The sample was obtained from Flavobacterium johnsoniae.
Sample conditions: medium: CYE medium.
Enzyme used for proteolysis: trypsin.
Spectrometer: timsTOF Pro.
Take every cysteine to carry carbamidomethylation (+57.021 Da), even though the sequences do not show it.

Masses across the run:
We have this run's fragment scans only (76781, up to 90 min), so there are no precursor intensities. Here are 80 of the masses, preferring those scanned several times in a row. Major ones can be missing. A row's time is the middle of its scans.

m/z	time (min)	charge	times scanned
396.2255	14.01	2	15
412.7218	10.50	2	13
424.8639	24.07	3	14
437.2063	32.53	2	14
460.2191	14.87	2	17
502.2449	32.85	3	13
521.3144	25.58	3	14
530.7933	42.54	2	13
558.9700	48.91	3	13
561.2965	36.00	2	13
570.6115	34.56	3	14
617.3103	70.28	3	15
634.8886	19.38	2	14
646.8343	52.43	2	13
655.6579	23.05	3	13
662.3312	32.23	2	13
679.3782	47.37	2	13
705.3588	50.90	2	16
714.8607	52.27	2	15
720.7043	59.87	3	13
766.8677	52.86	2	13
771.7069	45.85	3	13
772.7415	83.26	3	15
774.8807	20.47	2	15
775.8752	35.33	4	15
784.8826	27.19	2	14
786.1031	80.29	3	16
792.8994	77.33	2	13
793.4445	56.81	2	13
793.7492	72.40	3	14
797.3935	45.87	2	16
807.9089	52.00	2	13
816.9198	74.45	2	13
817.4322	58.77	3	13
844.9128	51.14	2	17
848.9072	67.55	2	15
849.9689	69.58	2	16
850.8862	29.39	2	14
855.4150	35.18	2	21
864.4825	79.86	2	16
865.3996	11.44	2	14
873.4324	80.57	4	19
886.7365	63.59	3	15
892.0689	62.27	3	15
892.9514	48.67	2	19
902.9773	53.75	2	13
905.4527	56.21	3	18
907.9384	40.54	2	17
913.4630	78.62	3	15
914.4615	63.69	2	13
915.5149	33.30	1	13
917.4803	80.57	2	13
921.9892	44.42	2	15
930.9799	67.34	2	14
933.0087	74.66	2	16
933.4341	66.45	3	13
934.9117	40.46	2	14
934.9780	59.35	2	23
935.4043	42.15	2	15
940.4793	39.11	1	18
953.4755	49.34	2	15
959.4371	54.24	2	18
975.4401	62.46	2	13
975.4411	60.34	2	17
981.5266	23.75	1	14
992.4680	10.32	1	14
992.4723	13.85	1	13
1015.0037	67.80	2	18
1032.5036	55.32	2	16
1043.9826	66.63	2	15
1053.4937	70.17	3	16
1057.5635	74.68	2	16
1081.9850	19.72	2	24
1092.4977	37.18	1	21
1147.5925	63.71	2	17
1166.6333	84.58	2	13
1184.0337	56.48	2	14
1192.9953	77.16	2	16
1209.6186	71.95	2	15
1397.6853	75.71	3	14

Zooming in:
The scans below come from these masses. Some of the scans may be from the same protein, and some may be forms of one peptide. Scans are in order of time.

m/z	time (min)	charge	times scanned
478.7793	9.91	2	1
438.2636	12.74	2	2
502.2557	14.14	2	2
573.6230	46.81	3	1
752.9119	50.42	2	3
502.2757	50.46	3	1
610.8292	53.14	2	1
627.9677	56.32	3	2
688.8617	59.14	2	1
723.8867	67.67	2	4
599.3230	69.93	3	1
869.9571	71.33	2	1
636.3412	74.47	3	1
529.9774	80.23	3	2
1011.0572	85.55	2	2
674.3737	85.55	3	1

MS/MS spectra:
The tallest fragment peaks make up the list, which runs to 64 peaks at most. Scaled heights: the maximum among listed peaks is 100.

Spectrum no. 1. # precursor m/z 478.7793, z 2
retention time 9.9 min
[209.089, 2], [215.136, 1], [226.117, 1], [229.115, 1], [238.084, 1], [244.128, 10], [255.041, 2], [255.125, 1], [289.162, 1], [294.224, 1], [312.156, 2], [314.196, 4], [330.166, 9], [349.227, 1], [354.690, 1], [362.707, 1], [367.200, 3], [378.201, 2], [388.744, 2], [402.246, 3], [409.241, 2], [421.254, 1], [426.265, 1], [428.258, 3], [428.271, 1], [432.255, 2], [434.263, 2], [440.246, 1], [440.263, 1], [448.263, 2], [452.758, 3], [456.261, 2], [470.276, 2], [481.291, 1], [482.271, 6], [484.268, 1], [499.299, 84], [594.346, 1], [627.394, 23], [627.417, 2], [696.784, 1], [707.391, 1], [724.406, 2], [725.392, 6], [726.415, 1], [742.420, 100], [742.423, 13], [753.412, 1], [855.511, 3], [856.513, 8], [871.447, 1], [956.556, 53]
Annotated peaks:
y2+ +NR: 289.162
y3+ +I: 402.246
y4+ +P: 499.299
y5+ +K: 627.394
y6+ +D: 742.420
y7+ +I: 855.511
y7++: 428.258
b3+ +TID: 330.166
y4-H2O+: 481.291
y4-NH3+: 482.271
y6-H2O+: 724.406
y6-NH3+: 725.392
y6-H2O++: 362.707
b3-H2O+: 312.156
b4-H2O+: 440.246
p+: 956.556
DK internal: 244.128
Rank 1: TIDKPINR
Certainty: near certain
From: 3-hydroxyacyl-CoA dehydrogenase, NAD-binding (Fjoh_4753, A5FAL7)

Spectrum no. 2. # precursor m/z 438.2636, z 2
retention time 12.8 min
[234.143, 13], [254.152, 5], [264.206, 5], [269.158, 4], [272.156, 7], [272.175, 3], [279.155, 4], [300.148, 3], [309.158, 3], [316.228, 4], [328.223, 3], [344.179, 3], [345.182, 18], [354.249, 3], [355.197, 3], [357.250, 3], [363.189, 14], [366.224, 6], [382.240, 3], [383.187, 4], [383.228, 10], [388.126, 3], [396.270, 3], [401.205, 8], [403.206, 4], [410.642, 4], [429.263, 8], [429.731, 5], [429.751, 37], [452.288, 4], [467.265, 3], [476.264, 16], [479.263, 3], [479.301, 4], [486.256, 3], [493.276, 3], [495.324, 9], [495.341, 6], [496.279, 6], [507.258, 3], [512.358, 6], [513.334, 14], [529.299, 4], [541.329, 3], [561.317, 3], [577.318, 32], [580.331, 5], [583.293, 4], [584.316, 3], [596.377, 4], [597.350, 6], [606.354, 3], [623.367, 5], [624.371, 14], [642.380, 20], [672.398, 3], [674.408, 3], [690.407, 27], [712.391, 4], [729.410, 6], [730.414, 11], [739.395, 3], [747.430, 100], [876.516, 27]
Annotated peaks:
y2+ +SK: 234.143
y3+ +E: 363.189
y4+ +L: 476.264
y5+ +T: 577.318
y6+ +L: 690.407
y7+ +G: 747.430
b5+: 513.334
b6+ +E: 642.380
b7+ +S: 729.410
y3-H2O+: 345.182
y6-H2O+: 672.398
b4-H2O+: 382.240
b4-NH3+: 383.228
b5-H2O+: 495.324
b6-H2O+: 624.371
b7-NH3+: 712.391
p-H2O++: 429.263
p-NH3++: 429.751
LTL internal: 328.223
TLE internal: 344.179
Rank 1: KGLTLESK
Certainty: near certain
From: 3-hydroxyacyl-CoA dehydrogenase, NAD-binding (Fjoh_4753, A5FAL7)

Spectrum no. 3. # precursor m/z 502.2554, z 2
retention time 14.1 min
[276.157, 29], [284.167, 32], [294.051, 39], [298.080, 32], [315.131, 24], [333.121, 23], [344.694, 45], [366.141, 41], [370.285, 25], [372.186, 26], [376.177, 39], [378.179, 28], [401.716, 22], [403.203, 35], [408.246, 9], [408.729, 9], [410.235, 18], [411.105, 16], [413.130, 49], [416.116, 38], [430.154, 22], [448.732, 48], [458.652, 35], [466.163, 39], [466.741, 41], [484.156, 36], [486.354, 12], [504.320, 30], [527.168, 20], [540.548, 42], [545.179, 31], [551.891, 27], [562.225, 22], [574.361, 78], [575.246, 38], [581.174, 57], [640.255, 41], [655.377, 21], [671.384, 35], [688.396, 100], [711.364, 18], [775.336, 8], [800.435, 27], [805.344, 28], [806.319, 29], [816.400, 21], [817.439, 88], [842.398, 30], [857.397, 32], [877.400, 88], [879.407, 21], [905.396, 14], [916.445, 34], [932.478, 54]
Annotated peaks: none made
Rank 1: unidentified

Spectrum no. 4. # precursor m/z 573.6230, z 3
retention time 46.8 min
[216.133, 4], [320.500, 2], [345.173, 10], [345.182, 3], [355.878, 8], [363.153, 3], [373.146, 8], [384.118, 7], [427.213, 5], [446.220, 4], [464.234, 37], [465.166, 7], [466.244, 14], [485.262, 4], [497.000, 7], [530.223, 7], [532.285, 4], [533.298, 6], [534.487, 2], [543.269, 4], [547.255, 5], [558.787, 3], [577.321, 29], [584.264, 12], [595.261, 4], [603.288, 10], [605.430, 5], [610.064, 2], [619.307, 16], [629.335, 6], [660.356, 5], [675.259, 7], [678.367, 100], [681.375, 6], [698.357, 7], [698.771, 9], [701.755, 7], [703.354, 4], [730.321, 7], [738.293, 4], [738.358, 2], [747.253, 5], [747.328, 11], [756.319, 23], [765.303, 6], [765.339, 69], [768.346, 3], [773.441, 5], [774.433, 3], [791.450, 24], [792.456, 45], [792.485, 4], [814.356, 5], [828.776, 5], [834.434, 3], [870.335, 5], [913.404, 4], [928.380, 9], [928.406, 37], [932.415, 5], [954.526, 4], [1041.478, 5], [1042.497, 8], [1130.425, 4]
Annotated peaks:
y4+: 464.234
y5+ +I: 577.321
y6+ +T: 678.367
y7+ +I: 791.450
y8+ +Y: 954.526
b7+: 765.339
b8+ +Y: 928.406
b9+ +I: 1041.478
y2-H2O+: 216.133
y3-H2O+: 345.173
y4-H2O+: 446.220
y6-H2O+: 660.356
y7-H2O+: 773.441
y7-NH3+: 774.433
b6-H2O+: 584.264
b7-H2O+: 747.328
b11-H2O++: 619.307
Rank 1: ATKADDYYITITESK
Certainty: very likely
From: DNA-binding protein (SAMN05444388_10662, A0A1M5PUZ5)

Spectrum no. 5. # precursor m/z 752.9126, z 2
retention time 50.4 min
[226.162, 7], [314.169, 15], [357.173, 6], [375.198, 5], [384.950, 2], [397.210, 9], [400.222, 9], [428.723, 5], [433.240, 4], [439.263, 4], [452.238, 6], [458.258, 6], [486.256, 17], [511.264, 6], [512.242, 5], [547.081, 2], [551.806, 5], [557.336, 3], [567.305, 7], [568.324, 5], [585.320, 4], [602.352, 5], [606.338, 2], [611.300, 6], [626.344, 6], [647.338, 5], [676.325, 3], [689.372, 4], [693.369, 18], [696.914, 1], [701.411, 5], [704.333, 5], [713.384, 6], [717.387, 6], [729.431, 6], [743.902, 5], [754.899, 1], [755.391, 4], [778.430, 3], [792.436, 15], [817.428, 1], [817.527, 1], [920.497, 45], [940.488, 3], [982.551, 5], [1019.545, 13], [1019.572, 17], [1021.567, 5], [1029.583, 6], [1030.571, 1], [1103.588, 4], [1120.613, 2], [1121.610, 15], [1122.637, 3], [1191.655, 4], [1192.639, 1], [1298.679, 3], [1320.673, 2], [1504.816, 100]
Annotated peaks:
y5+: 693.369
y6+ +V: 792.436
y7+ +Q: 920.497
y8+ +V: 1019.572
y9+ +T: 1120.613
y10+ +A: 1191.655
y11+ +E: 1320.673
y12++ +L: 717.387
b3+ +ALE: 314.169
b5+ +AT: 486.256
b6+ +V: 585.320
b7+ +Q: 713.384
y7-NH3++: 452.238
y9-NH3+: 1103.588
y9-H2O++: 551.806
b6-H2O+: 567.305
a5+: 458.258
p-H2O++: 743.902
p+: 1504.816
ATVQ internal: 400.222
Rank 1: ALEATVQVFENRK
Certainty: near certain
From: GTPase Der (der, A5FIR0)

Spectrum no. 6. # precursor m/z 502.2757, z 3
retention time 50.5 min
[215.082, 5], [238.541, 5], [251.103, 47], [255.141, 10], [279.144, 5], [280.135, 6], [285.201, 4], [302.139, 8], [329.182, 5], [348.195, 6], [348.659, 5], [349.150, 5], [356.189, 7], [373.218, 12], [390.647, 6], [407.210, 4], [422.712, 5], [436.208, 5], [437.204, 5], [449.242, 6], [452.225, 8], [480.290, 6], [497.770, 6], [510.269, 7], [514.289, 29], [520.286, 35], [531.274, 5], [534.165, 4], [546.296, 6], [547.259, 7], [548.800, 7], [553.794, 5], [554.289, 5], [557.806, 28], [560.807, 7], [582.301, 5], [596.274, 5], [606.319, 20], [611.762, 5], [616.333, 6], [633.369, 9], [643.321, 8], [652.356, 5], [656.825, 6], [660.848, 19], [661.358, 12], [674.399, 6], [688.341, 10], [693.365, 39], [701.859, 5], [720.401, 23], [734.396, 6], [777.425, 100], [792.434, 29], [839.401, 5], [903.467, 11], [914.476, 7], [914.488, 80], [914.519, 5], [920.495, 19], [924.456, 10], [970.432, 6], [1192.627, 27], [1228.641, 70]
The same neutral mass as scan 5, at another charge and at about the same time. The peaks in common include that scan's y5+, y6+ and y7+.
Annotated peaks:
y4+: 546.296
y5+ +F: 693.365
y6+ +V: 792.434
y7+ +Q: 920.495
y9++ +TV: 560.807
y11++ +EA: 660.848
y2-H2O+: 285.201
y7-NH3+: 903.467
Rank 1: ALEATVQVFENRK
Certainty: very likely
From: GTPase Der (der, A5FIR0)

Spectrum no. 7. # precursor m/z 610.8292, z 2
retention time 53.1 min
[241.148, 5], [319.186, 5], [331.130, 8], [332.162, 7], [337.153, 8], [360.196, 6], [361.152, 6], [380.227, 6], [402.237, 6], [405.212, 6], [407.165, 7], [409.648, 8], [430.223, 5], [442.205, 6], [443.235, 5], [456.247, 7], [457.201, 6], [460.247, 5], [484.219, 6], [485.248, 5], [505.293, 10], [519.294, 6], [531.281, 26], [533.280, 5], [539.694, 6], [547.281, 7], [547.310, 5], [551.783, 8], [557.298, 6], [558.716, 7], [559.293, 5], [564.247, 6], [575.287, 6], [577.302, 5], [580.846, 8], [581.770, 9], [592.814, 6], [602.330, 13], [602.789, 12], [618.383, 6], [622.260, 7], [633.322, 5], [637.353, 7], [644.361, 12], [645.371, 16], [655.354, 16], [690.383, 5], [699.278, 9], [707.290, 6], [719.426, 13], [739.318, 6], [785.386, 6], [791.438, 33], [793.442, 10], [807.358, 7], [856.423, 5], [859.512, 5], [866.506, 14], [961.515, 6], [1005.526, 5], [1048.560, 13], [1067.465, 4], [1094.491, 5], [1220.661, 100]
Annotated peaks:
y5+: 531.281
y6+ +I: 644.361
y7+ +F: 791.438
y10+ +SGI: 1048.560
b5+: 430.223
b6+ +F: 577.302
b7+ +I: 690.383
y11-NH3++: 551.783
b6-H2O+: 559.293
a5+: 402.237
Rank 1: TASGIFIPDTAK
Certainty: very likely
From: Co-chaperonin GroES (groES, A0A1J7C8I2)

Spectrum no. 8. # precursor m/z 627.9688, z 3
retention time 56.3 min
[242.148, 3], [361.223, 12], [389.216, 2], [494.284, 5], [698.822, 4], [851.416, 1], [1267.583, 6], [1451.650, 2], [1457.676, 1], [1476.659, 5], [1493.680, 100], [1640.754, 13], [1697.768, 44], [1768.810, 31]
Annotated peaks: none made
Rank 1: no reliable match

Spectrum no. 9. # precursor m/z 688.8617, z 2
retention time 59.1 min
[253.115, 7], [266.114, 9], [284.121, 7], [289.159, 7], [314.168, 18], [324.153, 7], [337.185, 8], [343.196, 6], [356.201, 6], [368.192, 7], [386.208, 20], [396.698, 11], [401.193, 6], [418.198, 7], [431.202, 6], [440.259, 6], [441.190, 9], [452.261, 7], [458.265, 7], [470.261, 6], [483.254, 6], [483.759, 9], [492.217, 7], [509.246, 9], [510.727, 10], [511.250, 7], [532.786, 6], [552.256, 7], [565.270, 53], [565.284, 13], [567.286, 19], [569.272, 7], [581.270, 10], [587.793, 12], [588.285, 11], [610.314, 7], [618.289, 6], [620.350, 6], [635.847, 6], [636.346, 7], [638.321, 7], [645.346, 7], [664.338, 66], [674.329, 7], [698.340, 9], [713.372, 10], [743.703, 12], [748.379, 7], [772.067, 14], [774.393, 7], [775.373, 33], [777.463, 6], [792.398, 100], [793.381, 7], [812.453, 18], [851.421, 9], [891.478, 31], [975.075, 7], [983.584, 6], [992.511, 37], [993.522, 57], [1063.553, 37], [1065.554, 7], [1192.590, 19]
Against scan 6, the neutral mass is about 128.10 Da lighter. Moved by the same mass: that scan's y4+ to 418.198 (y3+ here), y5+ to 565.270 (y4+ here), y6+ to 664.338 (y5+ here), y7+ to 792.398 (y6+ here).
Annotated peaks:
y2+ +NR: 289.159
y3+ +E: 418.198
y4+ +F: 565.270
y5+ +V: 664.338
y6+ +Q: 792.398
y6++: 396.698
y7+ +V: 891.478
y8+ +T: 992.511
y9+ +A: 1063.553
y10+ +E: 1192.590
b3+ +ALE: 314.168
b7+: 713.372
b8+ +V: 812.453
y6-H2O+: 774.393
y6-NH3+: 775.373
y10-H2O++: 587.793
y10-NH3++: 588.285
Rank 1: ALEATVQVFENR
Certainty: near certain
From: GTPase Der (der, A5FIR0)

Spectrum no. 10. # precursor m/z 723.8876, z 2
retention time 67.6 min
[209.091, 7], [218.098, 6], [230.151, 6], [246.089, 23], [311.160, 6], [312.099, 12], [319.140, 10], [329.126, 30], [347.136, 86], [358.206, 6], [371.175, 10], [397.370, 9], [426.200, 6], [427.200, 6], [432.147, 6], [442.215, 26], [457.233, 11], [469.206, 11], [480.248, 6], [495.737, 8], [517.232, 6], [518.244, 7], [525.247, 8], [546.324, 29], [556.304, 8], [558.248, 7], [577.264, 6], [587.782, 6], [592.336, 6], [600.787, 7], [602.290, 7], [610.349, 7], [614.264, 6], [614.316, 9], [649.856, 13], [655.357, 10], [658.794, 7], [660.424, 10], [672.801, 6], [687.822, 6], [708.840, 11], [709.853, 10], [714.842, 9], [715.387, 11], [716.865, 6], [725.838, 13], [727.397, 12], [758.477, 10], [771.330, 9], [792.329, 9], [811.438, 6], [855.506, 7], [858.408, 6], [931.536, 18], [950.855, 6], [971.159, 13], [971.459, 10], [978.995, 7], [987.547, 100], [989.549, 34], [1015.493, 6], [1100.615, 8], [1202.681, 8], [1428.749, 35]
Annotated peaks:
y5+: 546.324
y7+ +VL: 758.477
y10+ +GGD: 987.547
y11+ +I: 1100.615
b2+ +MN: 246.089
b3+ +T: 347.136
y8-H2O+: 855.506
y12-H2O++: 592.336
y13-NH3++: 649.856
b3-H2O+: 329.126
b4-H2O+: 442.215
b8-NH3+: 771.330
a2+: 218.098
a3+: 319.140
Rank 1: MNTIGGDVLTAINK
Certainty: very likely
From: 3-hydroxyacyl-CoA dehydrogenase, NAD-binding (Fjoh_4753, A5FAL7)

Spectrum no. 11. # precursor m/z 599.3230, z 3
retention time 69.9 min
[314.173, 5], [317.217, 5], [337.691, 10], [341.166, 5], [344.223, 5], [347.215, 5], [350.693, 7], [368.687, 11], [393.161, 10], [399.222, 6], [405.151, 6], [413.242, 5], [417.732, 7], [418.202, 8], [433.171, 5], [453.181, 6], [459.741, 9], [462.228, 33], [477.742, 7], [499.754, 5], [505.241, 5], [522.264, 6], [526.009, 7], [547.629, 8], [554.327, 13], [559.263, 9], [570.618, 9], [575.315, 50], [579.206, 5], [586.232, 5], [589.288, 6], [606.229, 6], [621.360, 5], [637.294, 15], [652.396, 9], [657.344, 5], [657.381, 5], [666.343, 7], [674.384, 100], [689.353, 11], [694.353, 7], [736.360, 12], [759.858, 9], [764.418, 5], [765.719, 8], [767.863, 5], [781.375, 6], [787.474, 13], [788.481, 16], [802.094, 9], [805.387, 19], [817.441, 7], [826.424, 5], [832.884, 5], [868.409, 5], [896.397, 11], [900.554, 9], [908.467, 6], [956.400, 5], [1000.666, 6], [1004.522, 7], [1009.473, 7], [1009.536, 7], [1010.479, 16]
Annotated peaks:
y4+: 462.228
y5+ +I: 575.315
y6+ +V: 674.384
y6++: 337.691
y7+ +L: 787.474
y8+ +I: 900.554
b3+ +AIE: 314.173
b5+ +HA: 522.264
b6+ +D: 637.294
b7+ +V: 736.360
b7++: 368.687
b8+ +C: 896.397
b9+ +I: 1009.473
b9++: 505.241
y6-NH3+: 657.344
VIDA internal: 399.222
Rank 1: AIEHADVCILVIDATR
Certainty: very likely
From: GTPase Der (der, A5FIR0)

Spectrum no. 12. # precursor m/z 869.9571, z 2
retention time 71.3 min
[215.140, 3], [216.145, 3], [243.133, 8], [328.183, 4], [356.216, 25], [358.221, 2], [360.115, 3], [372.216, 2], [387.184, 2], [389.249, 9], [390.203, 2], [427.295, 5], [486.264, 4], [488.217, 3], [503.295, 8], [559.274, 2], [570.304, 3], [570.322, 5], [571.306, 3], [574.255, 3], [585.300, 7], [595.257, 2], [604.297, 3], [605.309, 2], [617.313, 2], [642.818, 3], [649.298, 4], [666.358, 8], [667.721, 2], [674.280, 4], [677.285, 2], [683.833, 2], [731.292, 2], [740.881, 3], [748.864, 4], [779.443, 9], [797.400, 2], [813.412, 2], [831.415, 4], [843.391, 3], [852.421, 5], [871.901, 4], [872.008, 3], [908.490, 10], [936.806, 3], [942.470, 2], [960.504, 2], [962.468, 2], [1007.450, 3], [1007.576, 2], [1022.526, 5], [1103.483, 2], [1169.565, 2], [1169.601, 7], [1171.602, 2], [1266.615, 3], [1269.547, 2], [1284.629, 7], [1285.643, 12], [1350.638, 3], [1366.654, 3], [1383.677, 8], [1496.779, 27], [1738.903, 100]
Annotated peaks: none made
Rank 1: unidentified

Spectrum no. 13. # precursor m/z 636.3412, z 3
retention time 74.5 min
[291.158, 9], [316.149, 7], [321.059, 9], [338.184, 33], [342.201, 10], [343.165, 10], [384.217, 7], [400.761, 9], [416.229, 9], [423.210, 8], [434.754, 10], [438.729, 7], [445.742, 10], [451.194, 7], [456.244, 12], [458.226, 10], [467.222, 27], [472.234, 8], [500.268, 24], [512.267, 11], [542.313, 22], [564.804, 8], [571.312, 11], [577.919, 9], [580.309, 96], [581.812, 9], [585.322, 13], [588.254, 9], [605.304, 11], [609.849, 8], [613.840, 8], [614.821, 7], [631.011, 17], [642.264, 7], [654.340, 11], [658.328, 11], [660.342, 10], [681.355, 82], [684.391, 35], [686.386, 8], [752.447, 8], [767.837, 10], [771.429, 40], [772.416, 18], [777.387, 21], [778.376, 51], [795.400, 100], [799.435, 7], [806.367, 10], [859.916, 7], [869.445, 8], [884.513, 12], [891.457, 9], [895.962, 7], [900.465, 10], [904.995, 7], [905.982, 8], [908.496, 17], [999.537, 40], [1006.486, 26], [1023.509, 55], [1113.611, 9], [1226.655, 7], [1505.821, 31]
Annotated peaks:
y2+ +YR: 338.184
y3+ +E: 467.222
y4+ +L: 580.309
y5+ +T: 681.355
y6+ +N: 795.400
y7+ +L: 908.496
y8+ +D: 1023.509
y8++: 512.267
b4+: 458.226
b5+ +I: 571.312
b6+ +L: 684.391
b7+ +S: 771.429
b8+ +L: 884.513
b9+ +D: 999.537
b9++: 500.268
b11+ +LN: 1226.655
b11++: 613.840
y6-H2O+: 777.387
y6-NH3+: 778.376
y7-NH3+: 891.457
y7-H2O++: 445.742
y8-NH3+: 1006.486
y11-NH3++: 660.342
y15-NH3++: 895.962
SLD internal: 316.149
DIL internal: 342.201
LDLN internal: 456.244
Rank 1: VDKDILSLDLNTLEYR
Certainty: near certain
From: 3-hydroxyacyl-CoA dehydrogenase, NAD-binding (Fjoh_4753, A5FAL7)

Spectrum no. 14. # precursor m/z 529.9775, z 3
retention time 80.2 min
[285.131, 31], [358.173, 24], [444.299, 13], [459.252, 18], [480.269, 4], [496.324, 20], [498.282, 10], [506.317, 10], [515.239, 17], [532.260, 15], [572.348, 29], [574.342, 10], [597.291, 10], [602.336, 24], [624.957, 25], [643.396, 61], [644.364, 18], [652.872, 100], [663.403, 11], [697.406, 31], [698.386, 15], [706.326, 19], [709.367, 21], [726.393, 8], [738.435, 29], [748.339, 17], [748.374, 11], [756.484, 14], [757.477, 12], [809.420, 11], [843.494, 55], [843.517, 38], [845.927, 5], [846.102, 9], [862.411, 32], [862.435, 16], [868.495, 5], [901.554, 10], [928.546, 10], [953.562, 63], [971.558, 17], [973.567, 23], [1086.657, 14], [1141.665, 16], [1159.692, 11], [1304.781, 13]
Annotated peaks:
y4+: 496.324
y5+ +F: 643.396
y6+ +L: 756.484
y7+ +S: 843.517
y8+ +Q: 971.558
y10+ +GI: 1141.665
y11++ +Y: 652.872
y8-H2O+: 953.562
y11-NH3++: 644.364
Rank 1: IGIYGIQSLFHLVK
Certainty: near certain
From: 3-hydroxyacyl-CoA dehydrogenase, NAD-binding (Fjoh_4753, A5FAL7)

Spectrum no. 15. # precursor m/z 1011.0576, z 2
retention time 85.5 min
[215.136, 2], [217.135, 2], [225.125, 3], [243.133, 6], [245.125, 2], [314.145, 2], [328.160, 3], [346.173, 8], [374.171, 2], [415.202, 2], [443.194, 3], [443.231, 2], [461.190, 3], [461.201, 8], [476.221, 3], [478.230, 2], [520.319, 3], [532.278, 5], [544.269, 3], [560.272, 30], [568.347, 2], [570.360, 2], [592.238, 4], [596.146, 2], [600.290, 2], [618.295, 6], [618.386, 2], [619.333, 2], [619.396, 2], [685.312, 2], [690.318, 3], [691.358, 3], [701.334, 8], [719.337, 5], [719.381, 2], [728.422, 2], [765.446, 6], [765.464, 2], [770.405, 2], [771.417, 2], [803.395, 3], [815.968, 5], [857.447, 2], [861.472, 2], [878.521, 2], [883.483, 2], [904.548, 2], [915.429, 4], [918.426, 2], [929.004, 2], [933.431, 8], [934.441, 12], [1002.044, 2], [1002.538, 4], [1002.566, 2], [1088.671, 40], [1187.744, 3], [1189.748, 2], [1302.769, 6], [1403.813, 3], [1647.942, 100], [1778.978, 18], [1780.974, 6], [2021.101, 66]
Annotated peaks:
y6+: 618.386
y7+ +F: 765.446
y8+ +L: 878.521
y10+ +PI: 1088.671
y11+ +V: 1187.744
y12+ +D: 1302.769
y13+ +T: 1403.813
y15+ +PF: 1647.942
y16+ +M: 1778.978
b2+ +EL: 243.133
b3+ +M: 374.171
b5+ +PF: 618.295
b6+ +T: 719.337
b8+ +DV: 933.431
y15-NH3++: 815.968
b2-H2O+: 225.125
b5-H2O+: 600.290
b6-H2O+: 701.334
b8-H2O+: 915.429
a2+: 215.136
a3+: 346.173
p-H2O++: 1002.044
p-NH3++: 1002.538
p+: 2021.101
PFTD internal: 461.201
PFTDV internal: 560.272
PILFV internal: 570.360
Rank 1: ELMPFTDVPILFVSALTK
Certainty: near certain
From: GTPase Der (der, A5FIR0)

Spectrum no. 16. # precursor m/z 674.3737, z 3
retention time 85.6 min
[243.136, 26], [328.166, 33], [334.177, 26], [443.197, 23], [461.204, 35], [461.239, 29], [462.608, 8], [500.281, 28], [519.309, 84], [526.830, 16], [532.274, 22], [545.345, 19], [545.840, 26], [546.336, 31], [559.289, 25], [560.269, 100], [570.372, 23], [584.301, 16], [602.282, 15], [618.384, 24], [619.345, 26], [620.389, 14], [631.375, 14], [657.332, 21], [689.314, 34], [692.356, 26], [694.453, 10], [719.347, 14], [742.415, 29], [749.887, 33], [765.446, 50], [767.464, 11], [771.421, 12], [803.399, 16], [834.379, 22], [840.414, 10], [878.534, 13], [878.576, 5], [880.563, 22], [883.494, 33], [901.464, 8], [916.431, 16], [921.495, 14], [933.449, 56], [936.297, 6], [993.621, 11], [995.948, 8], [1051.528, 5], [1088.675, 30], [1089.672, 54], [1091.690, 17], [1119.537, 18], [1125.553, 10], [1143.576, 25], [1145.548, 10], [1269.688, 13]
Same neutral mass as scan 15, in a different charge state and at about the same time. Recurring here: that scan's b2+, b6+, b8+, y6+, y7+, y8+ and y10+.
Annotated peaks:
y5+: 519.309
y6+ +V: 618.384
y7+ +F: 765.446
y8+ +L: 878.534
y10+ +PI: 1088.675
b2+ +EL: 243.136
b6+: 719.347
b7+ +D: 834.379
b8+ +V: 933.449
b10+ +PI: 1143.576
b10-H2O+: 1125.553
FVS internal: 334.177
PFTD internal: 461.204
PFTDV internal: 560.269
Rank 1: ELMPFTDVPILFVSALTK
Certainty: very likely
From: GTPase Der (der, A5FIR0)

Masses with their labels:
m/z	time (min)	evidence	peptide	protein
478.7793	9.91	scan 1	TIDKPINR	3-hydroxyacyl-CoA dehydrogenase, NAD-binding (A5FAL7)
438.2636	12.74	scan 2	KGLTLESK	3-hydroxyacyl-CoA dehydrogenase, NAD-binding (A5FAL7)
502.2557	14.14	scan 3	unlabelled	-
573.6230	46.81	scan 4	ATKADDYYITITESK	DNA-binding protein (A0A1M5PUZ5)
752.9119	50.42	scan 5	ALEATVQVFENRK	der
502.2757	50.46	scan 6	ALEATVQVFENRK	der
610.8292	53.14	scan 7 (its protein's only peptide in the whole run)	TASGIFIPDTAK	groES (rests on one peptide)
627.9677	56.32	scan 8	unlabelled	-
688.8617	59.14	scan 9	ALEATVQVFENR	der
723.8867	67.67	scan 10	MNTIGGDVLTAINK	3-hydroxyacyl-CoA dehydrogenase, NAD-binding (A5FAL7)
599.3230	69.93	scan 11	AIEHADVCILVIDATR	der
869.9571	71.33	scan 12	unlabelled	-
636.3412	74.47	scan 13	VDKDILSLDLNTLEYR	3-hydroxyacyl-CoA dehydrogenase, NAD-binding (A5FAL7)
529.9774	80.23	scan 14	IGIYGIQSLFHLVK	3-hydroxyacyl-CoA dehydrogenase, NAD-binding (A5FAL7)
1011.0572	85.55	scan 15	ELMPFTDVPILFVSALTK	der
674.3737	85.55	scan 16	ELMPFTDVPILFVSALTK	der

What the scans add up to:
- Scans 1, 2, 10, 13 and 14: 5 peptides of 3-hydroxyacyl-CoA dehydrogenase, NAD-binding (Fjoh_4753, A5FAL7). These scans cover residues 48-55, 213-226, 309-324, 339-346 and 501-514 of its 796 residues.
- Scans 5, 6, 9, 11, 15 and 16: 4 peptides of GTPase Der (der, A5FIR0). These scans cover residues 256-271, 318-335 and 341-353 of its 437 residues.